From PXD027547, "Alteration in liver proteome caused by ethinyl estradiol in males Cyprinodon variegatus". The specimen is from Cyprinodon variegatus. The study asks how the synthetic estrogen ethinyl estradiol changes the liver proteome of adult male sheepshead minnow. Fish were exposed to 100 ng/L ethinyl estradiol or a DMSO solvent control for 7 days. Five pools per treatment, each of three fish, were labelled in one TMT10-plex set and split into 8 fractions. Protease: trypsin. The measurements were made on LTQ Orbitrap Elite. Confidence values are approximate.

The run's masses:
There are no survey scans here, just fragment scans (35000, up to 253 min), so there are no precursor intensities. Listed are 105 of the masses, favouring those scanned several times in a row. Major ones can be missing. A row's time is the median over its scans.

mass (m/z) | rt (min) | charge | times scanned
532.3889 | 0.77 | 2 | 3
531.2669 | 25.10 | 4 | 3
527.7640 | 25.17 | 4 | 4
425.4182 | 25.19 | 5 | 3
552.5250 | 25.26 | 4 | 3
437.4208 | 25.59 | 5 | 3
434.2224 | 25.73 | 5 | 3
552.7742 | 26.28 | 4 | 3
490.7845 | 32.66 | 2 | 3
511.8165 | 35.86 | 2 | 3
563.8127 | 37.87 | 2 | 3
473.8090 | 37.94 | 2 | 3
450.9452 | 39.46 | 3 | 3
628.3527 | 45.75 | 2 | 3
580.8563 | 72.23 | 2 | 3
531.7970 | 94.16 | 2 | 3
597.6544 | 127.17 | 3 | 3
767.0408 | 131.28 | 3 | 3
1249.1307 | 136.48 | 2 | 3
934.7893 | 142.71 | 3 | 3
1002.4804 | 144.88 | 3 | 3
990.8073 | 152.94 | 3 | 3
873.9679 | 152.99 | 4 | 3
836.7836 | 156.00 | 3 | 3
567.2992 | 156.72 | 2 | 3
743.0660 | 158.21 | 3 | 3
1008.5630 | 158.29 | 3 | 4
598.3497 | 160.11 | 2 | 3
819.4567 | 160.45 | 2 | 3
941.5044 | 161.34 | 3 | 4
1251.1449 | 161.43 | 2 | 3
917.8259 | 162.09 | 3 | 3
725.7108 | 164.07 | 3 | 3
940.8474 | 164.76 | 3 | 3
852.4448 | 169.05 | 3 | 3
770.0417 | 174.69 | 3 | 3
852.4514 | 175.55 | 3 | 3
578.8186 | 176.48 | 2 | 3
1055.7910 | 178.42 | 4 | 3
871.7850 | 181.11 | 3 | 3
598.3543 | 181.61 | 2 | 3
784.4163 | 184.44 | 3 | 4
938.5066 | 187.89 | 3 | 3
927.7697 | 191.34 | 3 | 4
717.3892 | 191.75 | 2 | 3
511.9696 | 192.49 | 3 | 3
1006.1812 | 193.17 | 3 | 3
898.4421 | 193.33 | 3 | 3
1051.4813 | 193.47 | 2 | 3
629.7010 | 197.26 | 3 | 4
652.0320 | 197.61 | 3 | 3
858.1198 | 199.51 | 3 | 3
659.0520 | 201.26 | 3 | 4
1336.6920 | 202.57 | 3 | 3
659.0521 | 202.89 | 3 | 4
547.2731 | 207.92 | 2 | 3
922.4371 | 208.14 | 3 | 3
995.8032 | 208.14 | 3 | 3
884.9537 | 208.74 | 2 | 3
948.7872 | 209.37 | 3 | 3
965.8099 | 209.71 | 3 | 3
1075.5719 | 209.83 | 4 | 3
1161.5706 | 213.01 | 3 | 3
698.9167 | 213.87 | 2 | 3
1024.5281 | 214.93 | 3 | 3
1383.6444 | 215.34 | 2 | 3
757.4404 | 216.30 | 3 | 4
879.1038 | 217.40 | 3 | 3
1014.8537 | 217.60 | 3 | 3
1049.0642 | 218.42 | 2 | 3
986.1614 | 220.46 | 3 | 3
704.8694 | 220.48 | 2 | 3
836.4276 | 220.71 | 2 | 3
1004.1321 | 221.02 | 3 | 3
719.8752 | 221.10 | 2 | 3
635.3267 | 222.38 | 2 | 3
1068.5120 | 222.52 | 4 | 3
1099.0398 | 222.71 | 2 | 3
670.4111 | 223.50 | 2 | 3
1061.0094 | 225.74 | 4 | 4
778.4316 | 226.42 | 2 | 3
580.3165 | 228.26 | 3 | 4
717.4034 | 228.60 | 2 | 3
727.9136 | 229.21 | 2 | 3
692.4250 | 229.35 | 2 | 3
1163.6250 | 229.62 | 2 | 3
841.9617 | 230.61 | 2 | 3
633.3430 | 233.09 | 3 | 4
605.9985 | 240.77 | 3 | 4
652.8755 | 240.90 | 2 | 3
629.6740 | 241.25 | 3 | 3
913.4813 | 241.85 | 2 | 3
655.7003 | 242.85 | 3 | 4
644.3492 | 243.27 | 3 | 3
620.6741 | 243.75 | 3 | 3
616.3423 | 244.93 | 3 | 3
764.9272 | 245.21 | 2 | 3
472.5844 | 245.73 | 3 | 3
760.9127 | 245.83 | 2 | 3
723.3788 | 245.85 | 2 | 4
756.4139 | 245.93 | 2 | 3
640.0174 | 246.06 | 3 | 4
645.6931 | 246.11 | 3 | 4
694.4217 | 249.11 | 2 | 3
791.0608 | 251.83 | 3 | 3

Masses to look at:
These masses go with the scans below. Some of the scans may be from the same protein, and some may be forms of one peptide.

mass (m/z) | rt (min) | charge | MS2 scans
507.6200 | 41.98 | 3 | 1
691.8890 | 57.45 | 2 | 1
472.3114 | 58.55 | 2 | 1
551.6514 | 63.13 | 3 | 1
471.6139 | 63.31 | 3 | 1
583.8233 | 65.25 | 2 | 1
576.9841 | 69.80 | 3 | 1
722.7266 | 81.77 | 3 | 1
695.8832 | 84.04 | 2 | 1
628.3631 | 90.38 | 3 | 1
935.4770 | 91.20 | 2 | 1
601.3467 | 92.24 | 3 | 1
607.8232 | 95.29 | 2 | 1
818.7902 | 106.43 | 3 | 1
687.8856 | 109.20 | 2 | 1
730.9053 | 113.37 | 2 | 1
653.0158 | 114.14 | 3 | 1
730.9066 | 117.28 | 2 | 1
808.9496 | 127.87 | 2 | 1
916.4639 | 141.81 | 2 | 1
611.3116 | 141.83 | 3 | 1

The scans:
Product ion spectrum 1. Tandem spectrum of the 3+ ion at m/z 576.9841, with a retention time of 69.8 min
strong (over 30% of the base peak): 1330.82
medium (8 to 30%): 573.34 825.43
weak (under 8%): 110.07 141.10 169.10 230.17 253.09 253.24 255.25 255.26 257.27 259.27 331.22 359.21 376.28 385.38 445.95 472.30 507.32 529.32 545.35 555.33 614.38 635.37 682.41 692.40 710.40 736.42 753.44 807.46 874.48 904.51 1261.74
Explained peaks:
- y1, 376.28
- y2, 507.32
- y4, 635.37
- y5, 736.42
- y6, 807.46
- y7, 904.51
- b1, 359.21
- b2, 472.30
- b3, 573.34
- b4, 710.40
- b5, 825.43
- b3-H2O, 555.33
- b4-H2O, 692.40
- a1, 331.22
- a3, 545.35
- a4, 682.41
- immonium H, 110.07
- tag ion, 230.17
First choice: (tmt)-EITHDPATGAMK(tmt)
Conf.: 99%

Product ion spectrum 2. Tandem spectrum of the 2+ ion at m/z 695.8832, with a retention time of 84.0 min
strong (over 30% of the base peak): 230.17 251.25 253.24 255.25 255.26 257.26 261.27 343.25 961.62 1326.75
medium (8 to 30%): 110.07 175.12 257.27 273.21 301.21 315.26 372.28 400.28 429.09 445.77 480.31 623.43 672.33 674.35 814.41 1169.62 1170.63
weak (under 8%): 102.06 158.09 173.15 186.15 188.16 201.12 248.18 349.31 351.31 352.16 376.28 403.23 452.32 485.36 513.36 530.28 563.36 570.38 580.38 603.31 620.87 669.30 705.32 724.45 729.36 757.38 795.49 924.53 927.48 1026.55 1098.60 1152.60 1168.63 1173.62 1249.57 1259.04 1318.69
Explained peaks:
- y1, 175.12
- y3, 403.23
- y5, 603.31
- y6, 674.35
- b1, 301.21
- b2, 400.28
- b3, 513.36
- b4, 570.38
- y1-NH3, 158.09
- y7-CH4SO, 757.38
- y8-CH4SO, 814.41
- y9-CH4SO, 927.48
- b6-CH4SO, 724.45
- b7-CH4SO, 795.49
- a1, 273.21
- a2, 372.28
- a3, 485.36
- immonium E, 102.06
- tag ion, 230.17
First choice: (tmt)-AVLGM(ox)AAEVER
Conf.: 90%

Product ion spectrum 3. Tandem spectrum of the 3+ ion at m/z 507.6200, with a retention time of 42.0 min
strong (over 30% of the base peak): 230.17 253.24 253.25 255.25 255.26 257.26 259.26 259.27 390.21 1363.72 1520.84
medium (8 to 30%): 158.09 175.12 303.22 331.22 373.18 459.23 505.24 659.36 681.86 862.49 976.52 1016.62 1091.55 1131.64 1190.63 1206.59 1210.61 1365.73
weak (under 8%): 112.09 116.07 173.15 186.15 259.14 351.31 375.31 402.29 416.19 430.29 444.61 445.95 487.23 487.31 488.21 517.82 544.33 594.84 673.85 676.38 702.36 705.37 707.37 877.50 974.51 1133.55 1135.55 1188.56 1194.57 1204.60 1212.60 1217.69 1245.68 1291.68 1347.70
Explained peaks:
- y1, 175.12
- y4, 390.21
- y5, 505.24
- y6, 862.49
- y10, 1190.63
- b1, 331.22
- b2, 430.29
- b3, 487.31
- b4, 544.33
- b5, 659.36
- b6, 1016.62
- b7, 1131.64
- b8^2, 594.84
- b9, 1245.68
- y1-NH3, 158.09
- y2-NH3, 259.14
- y4-NH3, 373.18
- y5-H2O, 487.23
- y5-NH3, 488.21
- a1, 303.22
- a2, 402.29
- a9, 1217.69
- prec, 1520.84
- immonium R-NH3, 112.09
- tag ion, 230.17
First choice: (tmt)-TVGGDK(tmt)N(deam)GGTR
Conf.: 99%

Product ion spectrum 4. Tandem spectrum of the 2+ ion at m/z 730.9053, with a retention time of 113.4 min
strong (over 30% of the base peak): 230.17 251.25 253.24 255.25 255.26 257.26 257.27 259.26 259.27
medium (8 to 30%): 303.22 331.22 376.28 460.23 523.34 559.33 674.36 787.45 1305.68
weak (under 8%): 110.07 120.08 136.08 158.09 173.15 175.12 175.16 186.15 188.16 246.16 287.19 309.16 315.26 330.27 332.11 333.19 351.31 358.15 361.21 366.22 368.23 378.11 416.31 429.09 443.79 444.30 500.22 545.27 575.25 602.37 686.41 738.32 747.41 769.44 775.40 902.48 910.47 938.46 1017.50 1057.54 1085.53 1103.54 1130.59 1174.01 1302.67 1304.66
Explained peaks:
- y1, 376.28
- y2, 523.34
- y3, 686.41
- y4, 787.45
- y5, 902.48
- y6, 1017.50
- y7, 1130.59
- b1, 331.22
- b2, 444.30
- b3, 559.33
- b4, 674.36
- b5, 775.40
- b6, 938.46
- b7, 1085.53
- y4-H2O, 769.44
- a1, 303.22
- a2, 416.31
- a5, 747.41
- a6, 910.47
- a7, 1057.54
- immonium F, 120.08
- immonium Y, 136.08
- tag ion, 230.17
First choice: (tmt)-TLN(deam)DTYFK(tmt)
Conf.: 99%

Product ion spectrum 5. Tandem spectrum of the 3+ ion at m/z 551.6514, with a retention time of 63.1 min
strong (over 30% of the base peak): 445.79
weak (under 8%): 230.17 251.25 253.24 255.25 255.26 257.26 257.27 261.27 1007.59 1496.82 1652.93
Explained peaks:
- b4, 1007.59
- prec, 1652.93
- tag ion, 230.17
First choice: (tmt)-EK(tmt)YQLTEQR
Conf.: 60%

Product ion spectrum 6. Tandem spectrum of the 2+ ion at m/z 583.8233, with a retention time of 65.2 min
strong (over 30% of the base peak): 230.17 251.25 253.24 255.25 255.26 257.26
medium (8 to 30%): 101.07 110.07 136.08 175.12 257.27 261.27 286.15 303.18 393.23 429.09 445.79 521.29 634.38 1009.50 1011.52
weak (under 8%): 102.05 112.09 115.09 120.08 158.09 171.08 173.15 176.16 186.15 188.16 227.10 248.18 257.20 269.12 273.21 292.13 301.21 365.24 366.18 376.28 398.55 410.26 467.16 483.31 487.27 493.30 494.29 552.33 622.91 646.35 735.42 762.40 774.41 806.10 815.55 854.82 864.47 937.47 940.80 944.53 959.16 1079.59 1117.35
Explained peaks:
- y1, 175.12
- y2, 303.18
- y5, 646.35
- y6, 774.41
- b1, 393.23
- b2, 521.29
- b3, 634.38
- b4, 735.42
- b5, 864.47
- y1-NH3, 158.09
- y2-NH3, 286.15
- a1, 365.24
- a2, 493.30
- immonium Q, 101.07
- immonium E, 102.05
- immonium R-NH3, 112.09
- immonium Y, 136.08
- tag ion, 230.17
First choice: (tmt)-YQLTEQR
Conf.: 98%

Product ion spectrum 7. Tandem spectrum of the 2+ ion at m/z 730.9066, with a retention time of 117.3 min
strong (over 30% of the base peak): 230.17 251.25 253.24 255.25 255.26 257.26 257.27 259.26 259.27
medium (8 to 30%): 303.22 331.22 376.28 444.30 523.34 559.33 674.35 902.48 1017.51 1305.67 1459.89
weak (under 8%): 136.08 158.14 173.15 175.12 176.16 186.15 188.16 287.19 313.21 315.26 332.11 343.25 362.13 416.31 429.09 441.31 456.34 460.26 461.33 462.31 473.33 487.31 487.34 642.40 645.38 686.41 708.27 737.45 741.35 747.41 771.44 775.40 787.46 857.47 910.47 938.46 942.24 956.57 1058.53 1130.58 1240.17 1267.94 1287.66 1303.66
Same precursor as scan 4, but 4 min later. Recurring here: that scan's b6, y1, y2, y3, y4, y5, y6 and y7.
Explained peaks:
- y1, 376.28
- y2, 523.34
- y3, 686.41
- y4, 787.46
- y5, 902.48
- y6, 1017.51
- y7, 1130.58
- b1, 331.22
- b2, 444.30
- b3, 559.33
- b4, 674.35
- b5, 775.40
- b6, 938.46
- a1, 303.22
- a2, 416.31
- a5, 747.41
- immonium Y, 136.08
- tag ion, 230.17
First choice: (tmt)-TLN(deam)DTYFK(tmt)
Conf.: 99%

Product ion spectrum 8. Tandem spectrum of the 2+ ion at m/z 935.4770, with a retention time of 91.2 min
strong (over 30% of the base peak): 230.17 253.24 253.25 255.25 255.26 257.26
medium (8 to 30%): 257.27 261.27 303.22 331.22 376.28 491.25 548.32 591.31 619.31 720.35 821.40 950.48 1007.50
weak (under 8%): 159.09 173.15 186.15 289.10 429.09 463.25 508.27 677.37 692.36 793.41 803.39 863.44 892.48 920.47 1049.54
Explained peaks:
- y1, 376.28
- y3, 548.32
- y4, 677.37
- y5, 863.44
- y6, 950.48
- y7, 1049.54
- b1, 331.22
- b2, 491.25
- b3, 619.31
- b4, 720.35
- b5, 821.40
- b6, 920.47
- b7, 1007.50
- b5-H2O, 803.39
- a1, 303.22
- a2, 463.25
- a3, 591.31
- a4, 692.36
- a5, 793.41
- a6, 892.48
- immonium W, 159.09
- tag ion, 230.17
First choice: (tmt)-TC(cam)QTTVSWEGDK(tmt)
Conf.: 99%

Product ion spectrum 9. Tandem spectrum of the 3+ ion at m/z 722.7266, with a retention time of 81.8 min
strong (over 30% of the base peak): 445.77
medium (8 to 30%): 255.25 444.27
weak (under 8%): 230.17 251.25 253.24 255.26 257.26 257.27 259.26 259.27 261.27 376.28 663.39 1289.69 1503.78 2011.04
Explained peaks:
- y1, 376.28
- y4, 663.39
- b7, 1289.69
- b9, 1503.78
- tag ion, 230.17
First choice: (tmt)-WK(tmt)ENTGDVDSAEK(tmt)
Conf.: 90%

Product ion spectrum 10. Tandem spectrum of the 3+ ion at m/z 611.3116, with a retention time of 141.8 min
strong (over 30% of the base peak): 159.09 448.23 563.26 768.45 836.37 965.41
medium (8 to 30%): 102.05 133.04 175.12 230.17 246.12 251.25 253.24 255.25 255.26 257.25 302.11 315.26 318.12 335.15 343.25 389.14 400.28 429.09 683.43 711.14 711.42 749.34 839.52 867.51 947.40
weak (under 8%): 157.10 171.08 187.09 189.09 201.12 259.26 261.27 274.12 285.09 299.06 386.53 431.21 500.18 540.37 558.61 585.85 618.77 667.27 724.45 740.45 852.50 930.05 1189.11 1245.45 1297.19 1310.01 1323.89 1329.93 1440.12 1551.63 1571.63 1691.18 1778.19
Explained peaks:
- y1, 175.12
- y2, 335.15
- y3, 448.23
- y4, 563.26
- y5, 749.34
- y6, 836.37
- y7, 965.41
- b1, 343.25
- b2, 400.28
- b5, 711.42
- b6, 768.45
- b7, 867.51
- y2-NH3, 318.12
- y3-NH3, 431.21
- y7-H2O, 947.40
- a1, 315.26
- a5, 683.43
- a6, 740.45
- a7, 839.52
- int. VG, 157.10
- int. SW-CO, 246.12
- int. SW, 274.12
- int. WD, 302.11
- int. SWD, 389.14
- immonium E, 102.05
- immonium C(cam), 133.04
- immonium W, 159.09
- tag ion, 230.17
First choice: (tmt)-LGPDVGVESWDLC(cam)R
Conf.: 99%

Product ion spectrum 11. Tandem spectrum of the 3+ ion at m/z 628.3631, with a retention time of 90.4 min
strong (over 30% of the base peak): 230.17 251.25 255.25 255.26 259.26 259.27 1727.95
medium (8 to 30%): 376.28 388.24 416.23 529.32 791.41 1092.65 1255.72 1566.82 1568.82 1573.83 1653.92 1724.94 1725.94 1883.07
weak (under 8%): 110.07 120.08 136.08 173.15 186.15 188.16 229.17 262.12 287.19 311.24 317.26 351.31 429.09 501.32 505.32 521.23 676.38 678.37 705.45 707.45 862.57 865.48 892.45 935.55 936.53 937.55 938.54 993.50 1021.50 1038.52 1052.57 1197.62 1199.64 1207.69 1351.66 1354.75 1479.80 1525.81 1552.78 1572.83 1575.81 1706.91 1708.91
Explained peaks:
- y1, 376.28
- y2, 505.32
- y3, 862.57
- y5, 1092.65
- y6, 1207.69
- y7, 1354.75
- b1, 287.19
- b2, 416.23
- b3, 529.32
- b4, 676.38
- b5, 791.41
- b6, 892.45
- b7, 1021.50
- a2, 388.24
- a3, 501.32
- prec, 1883.07
- immonium F, 120.08
- tag ion, 230.17
First choice: (tmt)-GEIFDTEK(tmt)EK(tmt)
Conf.: 99%

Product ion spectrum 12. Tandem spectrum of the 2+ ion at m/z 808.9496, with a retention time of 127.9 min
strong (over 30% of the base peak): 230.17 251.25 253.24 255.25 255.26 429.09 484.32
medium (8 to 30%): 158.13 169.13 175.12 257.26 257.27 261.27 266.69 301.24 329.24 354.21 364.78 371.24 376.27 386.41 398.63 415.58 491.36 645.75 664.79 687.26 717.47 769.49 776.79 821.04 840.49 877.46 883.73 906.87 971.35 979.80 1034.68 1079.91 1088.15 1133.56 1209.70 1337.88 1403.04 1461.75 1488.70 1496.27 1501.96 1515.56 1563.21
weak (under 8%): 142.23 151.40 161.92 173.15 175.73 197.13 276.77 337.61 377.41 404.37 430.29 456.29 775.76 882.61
Explained peaks:
- y1, 175.12
- y3, 371.24
- y4, 484.32
- y7, 840.49
- b1, 329.24
- b2, 430.29
- y3-NH3, 354.21
- a1, 301.24
- tag ion, 230.17
First choice: (tmt)-VTMTDQLDLPVR
Conf.: 99%

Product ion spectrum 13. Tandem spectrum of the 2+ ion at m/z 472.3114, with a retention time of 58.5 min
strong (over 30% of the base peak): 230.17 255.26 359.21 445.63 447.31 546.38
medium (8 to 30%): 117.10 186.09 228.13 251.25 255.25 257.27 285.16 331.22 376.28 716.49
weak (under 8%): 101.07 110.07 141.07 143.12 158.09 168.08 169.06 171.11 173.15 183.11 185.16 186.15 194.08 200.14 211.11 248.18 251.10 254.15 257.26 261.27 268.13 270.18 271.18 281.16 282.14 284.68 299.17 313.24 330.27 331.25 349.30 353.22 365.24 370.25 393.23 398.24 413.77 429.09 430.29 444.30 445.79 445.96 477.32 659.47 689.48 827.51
Explained peaks:
- y1, 376.28
- y2, 447.31
- y3, 546.38
- y4, 659.47
- y5, 716.49
- b2, 228.13
- b3, 285.16
- b4, 398.24
- y2-NH3, 430.29
- y6-NH3, 827.51
- b2-NH3, 211.11
- b3-NH3, 268.13
- a2, 200.14
- a4, 370.25
- int. GIV, 270.18
- int. QGI, 299.17
- immonium Q, 101.07
- tag ion, 230.17
First choice: VQGIVAK(tmt)
Conf.: 98%

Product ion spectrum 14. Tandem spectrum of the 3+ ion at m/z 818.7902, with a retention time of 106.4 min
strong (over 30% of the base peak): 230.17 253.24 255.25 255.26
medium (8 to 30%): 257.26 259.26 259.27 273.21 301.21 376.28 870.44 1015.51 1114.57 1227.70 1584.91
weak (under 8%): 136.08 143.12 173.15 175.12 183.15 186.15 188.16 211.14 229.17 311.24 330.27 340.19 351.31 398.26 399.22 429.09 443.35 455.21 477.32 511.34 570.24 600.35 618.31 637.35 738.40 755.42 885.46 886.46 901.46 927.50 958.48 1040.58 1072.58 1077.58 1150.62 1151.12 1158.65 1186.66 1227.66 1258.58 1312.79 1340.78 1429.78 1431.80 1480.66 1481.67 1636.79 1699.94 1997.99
Explained peaks:
- y1, 376.28
- y2, 477.32
- y3, 637.35
- y4, 738.40
- y5, 901.46
- y6, 958.48
- y7, 1015.51
- y8, 1114.57
- y9, 1227.66
- y10, 1584.91
- y11, 1699.94
- y15^2, 1077.58
- b1, 301.21
- b2, 398.26
- b3, 511.34
- b5, 755.42
- b6, 870.44
- b7, 1227.70
- b8, 1340.78
- a1, 273.21
- a8, 1312.79
- int. PLE, 340.19
- int. PLED, 455.21
- int. PLEDD, 570.24
- int. PLEDDK(tmt), 927.50
- immonium Y, 136.08
- tag ion, 230.17
First choice: (tmt)-APLEDDK(tmt)IVGGYTC(cam)TK(tmt)
Conf.: 99%

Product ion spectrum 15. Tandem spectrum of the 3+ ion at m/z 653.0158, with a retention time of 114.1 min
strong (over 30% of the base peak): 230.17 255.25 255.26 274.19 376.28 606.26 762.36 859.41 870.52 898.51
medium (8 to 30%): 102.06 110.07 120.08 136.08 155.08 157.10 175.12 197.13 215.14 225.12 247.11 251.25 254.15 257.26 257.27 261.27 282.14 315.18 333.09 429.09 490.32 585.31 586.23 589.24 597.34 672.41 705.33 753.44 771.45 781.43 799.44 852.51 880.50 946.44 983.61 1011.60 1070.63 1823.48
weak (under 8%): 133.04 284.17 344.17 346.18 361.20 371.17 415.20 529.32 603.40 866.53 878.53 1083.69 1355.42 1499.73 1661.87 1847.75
Explained peaks:
- y1, 175.12
- y2, 274.19
- y5, 606.26
- y6, 705.33
- y7, 762.36
- y8, 859.41
- y9, 946.44
- b7, 799.44
- b8, 898.51
- b9, 1011.60
- y5-NH3, 589.24
- b2-H2O, 225.12
- b3-H2O, 282.14
- b5-H2O, 585.31
- b7-H2O, 781.43
- b8-H2O, 880.50
- a1, 102.06
- a2, 215.14
- a7, 771.45
- a8, 870.52
- a9, 983.61
- int. PG, 155.08
- int. GV, 157.10
- int. PV, 197.13
- int. PGV, 254.15
- int. C(cam)GD, 333.09
- int. GFR, 361.20
- int. PGVC(cam)GD, 586.23
- immonium F, 120.08
- immonium C(cam), 133.04
First choice: ELGFRPVVLSPGVC(cam)GDVR
Conf.: 99%

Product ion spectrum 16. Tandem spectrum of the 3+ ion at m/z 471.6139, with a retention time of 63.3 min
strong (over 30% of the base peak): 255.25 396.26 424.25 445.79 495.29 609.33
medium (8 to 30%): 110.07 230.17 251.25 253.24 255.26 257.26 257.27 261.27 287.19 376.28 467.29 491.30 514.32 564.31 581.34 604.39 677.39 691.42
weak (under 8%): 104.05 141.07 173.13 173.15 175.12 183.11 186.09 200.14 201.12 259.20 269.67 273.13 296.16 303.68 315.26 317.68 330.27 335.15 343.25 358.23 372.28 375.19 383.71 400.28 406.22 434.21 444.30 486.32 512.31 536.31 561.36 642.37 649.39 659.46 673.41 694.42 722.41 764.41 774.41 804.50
Explained peaks:
- y1, 376.28
- y2, 491.30
- y3, 604.39
- y4, 691.42
- y5, 804.50
- b1, 287.19
- b2, 424.25
- b3, 495.29
- b4, 609.33
- b5, 722.41
- y4-H2O, 673.41
- b4-H2O^2, 296.16
- a1, 259.20
- a2, 396.26
- a3, 467.29
- a4, 581.34
- a5, 694.42
- int. IS-CO, 173.13
- int. IS-H2O, 183.11
- int. AN, 186.09
- int. IS, 201.12
- immonium H, 110.07
- tag ion, 230.17
First choice: (tmt)-GHANISIDK(tmt)
Conf.: 99%

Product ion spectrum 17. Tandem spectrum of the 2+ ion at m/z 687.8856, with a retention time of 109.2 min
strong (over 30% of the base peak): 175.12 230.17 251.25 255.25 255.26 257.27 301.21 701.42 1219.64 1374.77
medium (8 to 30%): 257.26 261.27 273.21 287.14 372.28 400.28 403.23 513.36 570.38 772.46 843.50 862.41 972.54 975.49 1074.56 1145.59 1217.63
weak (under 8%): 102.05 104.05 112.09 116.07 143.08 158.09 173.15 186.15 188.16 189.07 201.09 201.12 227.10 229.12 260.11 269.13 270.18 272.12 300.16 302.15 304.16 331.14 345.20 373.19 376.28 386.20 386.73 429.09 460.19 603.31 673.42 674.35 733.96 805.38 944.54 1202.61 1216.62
Against scan 2, this peptide measures about 16.00 Da lighter. Recurring here: scan 2's b1, b2, b3, b4, y1, y3, y5 and y6.
Explained peaks:
- y1, 175.12
- y2, 304.16
- y3, 403.23
- y5, 603.31
- y6, 674.35
- y7, 805.38
- y8, 862.41
- y9, 975.49
- y10, 1074.56
- b1, 301.21
- b2, 400.28
- b3, 513.36
- b4, 570.38
- b5, 701.42
- b6, 772.46
- b7, 843.50
- b8, 972.54
- y1-NH3, 158.09
- y2-NH3, 287.14
- y3-NH3, 386.20
- a1, 273.21
- a2, 372.28
- a5, 673.42
- a8, 944.54
- prec, 1374.77
- int. GMA, 260.11
- int. VLG, 270.18
- int. AAE, 272.12
- int. AEV, 300.16
- int. LGM, 302.15
- int. GMAA, 331.14
- int. LGMA, 373.19
- immonium E, 102.05
- immonium M, 104.05
- immonium R-NH3, 112.09
- tag ion, 230.17
First choice: (tmt)-AVLGMAAEVER
Conf.: 99%

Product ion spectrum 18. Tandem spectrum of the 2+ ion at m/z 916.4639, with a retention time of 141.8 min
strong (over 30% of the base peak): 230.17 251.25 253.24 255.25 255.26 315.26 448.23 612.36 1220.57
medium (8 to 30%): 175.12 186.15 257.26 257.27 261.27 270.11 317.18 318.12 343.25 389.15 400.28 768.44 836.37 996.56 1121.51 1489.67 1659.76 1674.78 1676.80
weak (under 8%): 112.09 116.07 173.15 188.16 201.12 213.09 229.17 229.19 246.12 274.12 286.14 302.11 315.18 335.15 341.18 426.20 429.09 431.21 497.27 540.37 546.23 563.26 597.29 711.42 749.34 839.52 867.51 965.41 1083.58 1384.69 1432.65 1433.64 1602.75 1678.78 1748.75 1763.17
Same neutral mass as scan 10, in a different charge state and at about the same time. Recurring here: scan 10's b7, y1, y2, y3, y4, y5, y6 and y7.
Explained peaks:
- y1, 175.12
- y2, 335.15
- y3, 448.23
- y4, 563.26
- y5, 749.34
- y6, 836.37
- y7, 965.41
- y9, 1121.51
- y10, 1220.57
- y12, 1432.65
- y13, 1489.67
- b1, 343.25
- b2, 400.28
- b4, 612.36
- b5, 711.42
- b6, 768.44
- b7, 867.51
- b8, 996.56
- b9, 1083.58
- b11, 1384.69
- y2-NH3, 318.12
- y3-NH3, 431.21
- y4-NH3, 546.23
- a1, 315.26
- a7, 839.52
- int. GPD, 270.11
- int. GVE, 286.14
- int. SWD, 389.15
- immonium R-NH3, 112.09
- tag ion, 230.17
First choice: (tmt)-LGPDVGVESWDLC(cam)R
Conf.: 99%

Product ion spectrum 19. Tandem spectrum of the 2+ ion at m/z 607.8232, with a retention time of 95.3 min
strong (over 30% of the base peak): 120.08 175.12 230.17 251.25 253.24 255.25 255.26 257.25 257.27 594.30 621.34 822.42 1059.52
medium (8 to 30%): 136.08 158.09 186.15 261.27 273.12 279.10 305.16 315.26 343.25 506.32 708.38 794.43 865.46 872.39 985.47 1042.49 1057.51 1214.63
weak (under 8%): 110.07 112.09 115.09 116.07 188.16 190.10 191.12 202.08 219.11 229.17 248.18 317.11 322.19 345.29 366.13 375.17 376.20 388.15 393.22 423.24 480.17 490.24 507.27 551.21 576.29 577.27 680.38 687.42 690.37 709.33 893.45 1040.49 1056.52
Explained peaks:
- y1, 175.12
- y2, 322.19
- y3, 393.22
- y4, 507.27
- y5, 594.30
- y6, 709.33
- y7, 872.39
- b1, 343.25
- b2, 506.32
- b3, 621.34
- b4, 708.38
- b5, 822.42
- b6, 893.45
- y1-NH3, 158.09
- y2-NH3, 305.16
- y3-NH3, 376.20
- y4-NH3, 490.24
- y5-H2O, 576.29
- y5-NH3, 577.27
- b4-H2O, 690.37
- a1, 315.26
- a4, 680.38
- a5, 794.43
- a6, 865.46
- prec, 1214.63
- int. SNA, 273.12
- int. DSN, 317.11
- int. YDS, 366.13
- int. DSNA, 388.15
- int. YDSN, 480.17
- immonium R-NH3, 112.09
- immonium F, 120.08
- immonium Y, 136.08
- tag ion, 230.17
First choice: (tmt)-LYDSNAFR
Conf.: 99%

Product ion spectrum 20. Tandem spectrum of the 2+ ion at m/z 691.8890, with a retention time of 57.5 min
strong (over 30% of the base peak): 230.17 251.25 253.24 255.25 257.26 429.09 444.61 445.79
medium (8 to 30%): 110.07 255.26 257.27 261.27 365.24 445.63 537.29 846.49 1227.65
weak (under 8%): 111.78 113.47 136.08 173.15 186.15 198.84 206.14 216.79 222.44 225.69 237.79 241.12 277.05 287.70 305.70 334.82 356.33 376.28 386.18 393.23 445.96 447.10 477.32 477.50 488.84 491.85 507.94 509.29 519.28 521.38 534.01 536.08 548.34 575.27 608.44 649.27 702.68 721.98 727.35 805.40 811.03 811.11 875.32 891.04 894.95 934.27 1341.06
Explained peaks:
- y1, 376.28
- y2, 477.32
- y6, 846.49
- b1, 393.23
- b3, 537.29
- b6, 805.40
- b3-H2O, 519.28
- a1, 365.24
- a3, 509.29
- immonium Y, 136.08
- tag ion, 230.17
First choice: (tmt)-YGSPGNTTK(tmt)
Conf.: 70%

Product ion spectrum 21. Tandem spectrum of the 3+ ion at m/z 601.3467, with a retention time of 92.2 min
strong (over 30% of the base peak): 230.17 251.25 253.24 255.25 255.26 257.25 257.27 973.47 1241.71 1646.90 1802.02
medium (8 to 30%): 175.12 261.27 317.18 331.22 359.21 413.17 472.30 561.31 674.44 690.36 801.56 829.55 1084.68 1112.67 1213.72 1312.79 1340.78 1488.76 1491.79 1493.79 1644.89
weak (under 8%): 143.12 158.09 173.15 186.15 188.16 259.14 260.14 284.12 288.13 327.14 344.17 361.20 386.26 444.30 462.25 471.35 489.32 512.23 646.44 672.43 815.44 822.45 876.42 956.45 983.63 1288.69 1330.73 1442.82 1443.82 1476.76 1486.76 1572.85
Explained peaks:
- y1, 175.12
- y2, 361.20
- y3, 462.25
- y4, 561.31
- y5, 690.36
- y7, 876.42
- y8, 973.47
- y9, 1330.73
- y10, 1443.82
- b1, 359.21
- b2, 472.30
- b3, 829.55
- b5, 983.63
- b6, 1112.67
- b7, 1241.71
- b8, 1340.78
- y1-NH3, 158.09
- y2-NH3, 344.17
- y8-NH3, 956.45
- a1, 331.22
- a2, 444.30
- a3, 801.56
- a6, 1084.68
- a7, 1213.72
- a8, 1312.79
- prec, 1802.02
- int. PGE, 284.12
- int. PGEE, 413.17
- int. PGEEV, 512.23
- tag ion, 230.17
First choice: (tmt)-ELK(tmt)PGEEVTWR
Conf.: 99%

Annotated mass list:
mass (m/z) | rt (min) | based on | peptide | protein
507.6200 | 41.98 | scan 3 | (tmt)-TVGGDK(tmt)N(deam)GGTR | Large ribosomal subunit protein eL6 (A0A3Q2EC37)
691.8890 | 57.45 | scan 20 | (tmt)-YGSPGNTTK(tmt) (uncertain) | Importin 7 (A0A3Q2ECM3), if the peptide is right
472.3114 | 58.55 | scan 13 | VQGIVAK(tmt) | Cellular retinoic acid-binding protein 1 (A0A3Q2C6M3)
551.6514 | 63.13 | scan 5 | (tmt)-EK(tmt)YQLTEQR (uncertain) | Large ribosomal subunit protein eL6 (A0A3Q2EC37), if the peptide is right
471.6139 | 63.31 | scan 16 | (tmt)-GHANISIDK(tmt) | Solute carrier organic anion transporter family member (A0A3Q2DKZ7)
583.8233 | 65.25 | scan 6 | (tmt)-YQLTEQR | Large ribosomal subunit protein eL6 (A0A3Q2EC37)
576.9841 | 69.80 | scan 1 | (tmt)-EITHDPATGAMK(tmt) | Cellular retinoic acid-binding protein 1 (A0A3Q2C6M3)
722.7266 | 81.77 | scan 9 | (tmt)-WK(tmt)ENTGDVDSAEK(tmt) | Glycerate kinase (A0A3Q2CIU7)
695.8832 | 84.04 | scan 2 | (tmt)-AVLGM(ox)AAEVER | Glycerate kinase (A0A3Q2CIU7)
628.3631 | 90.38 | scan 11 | (tmt)-GEIFDTEK(tmt)EK(tmt) | Large ribosomal subunit protein eL6 (A0A3Q2EC37)
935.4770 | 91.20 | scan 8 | (tmt)-TC(cam)QTTVSWEGDK(tmt) | Cellular retinoic acid-binding protein 1 (A0A3Q2C6M3)
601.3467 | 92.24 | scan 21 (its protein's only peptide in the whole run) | (tmt)-ELK(tmt)PGEEVTWR | NADH dehydrogenase [ubiquinone] 1 beta subcomplex subunit 1 (A0A3Q2DP34) (rests on one peptide)
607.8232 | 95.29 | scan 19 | (tmt)-LYDSNAFR | Solute carrier organic anion transporter family member (A0A3Q2DKZ7)
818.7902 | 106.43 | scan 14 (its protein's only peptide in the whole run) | (tmt)-APLEDDK(tmt)IVGGYTC(cam)TK(tmt) | trypsin (A0A3Q2CMR3) (rests on one peptide)
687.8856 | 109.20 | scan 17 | (tmt)-AVLGMAAEVER | Glycerate kinase (A0A3Q2CIU7)
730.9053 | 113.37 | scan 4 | (tmt)-TLN(deam)DTYFK(tmt) | Large ribosomal subunit protein eL6 (A0A3Q2EC37)
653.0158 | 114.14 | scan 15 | ELGFRPVVLSPGVC(cam)GDVR | Glycerate kinase (A0A3Q2CIU7)
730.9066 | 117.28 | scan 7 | (tmt)-TLN(deam)DTYFK(tmt) | Large ribosomal subunit protein eL6 (A0A3Q2EC37)
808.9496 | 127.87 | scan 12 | (tmt)-VTMTDQLDLPVR | Importin 7 (A0A3Q2ECM3)
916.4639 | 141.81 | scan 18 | (tmt)-LGPDVGVESWDLC(cam)R | Glycerate kinase (A0A3Q2CIU7)
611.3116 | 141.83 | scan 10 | (tmt)-LGPDVGVESWDLC(cam)R | Glycerate kinase (A0A3Q2CIU7)

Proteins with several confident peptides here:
- Scans 1, 8 and 13: 3 peptides of Cellular retinoic acid-binding protein 1 (A0A3Q2C6M3). These scans cover residues 43-54, 85-96 and 125-131 of its 138 residues.
- Scans 2, 9, 10, 15, 17 and 18: 4 peptides of Glycerate kinase (A0A3Q2CIU7). These scans cover residues 82-92, 288-300, 322-339 and 369-382 of its 524 residues.
- Scans 3, 4, 6, 7 and 11: 4 peptides of Large ribosomal subunit protein eL6 (A0A3Q2EC37). These scans cover residues 66-76, 182-189 and 201-217 of its 259 residues. Scan 5 may belong here too.
- Scans 16 and 19: 2 peptides of Solute carrier organic anion transporter family member (A0A3Q2DKZ7). These scans cover residues 611-618 and 669-677 of its 688 residues.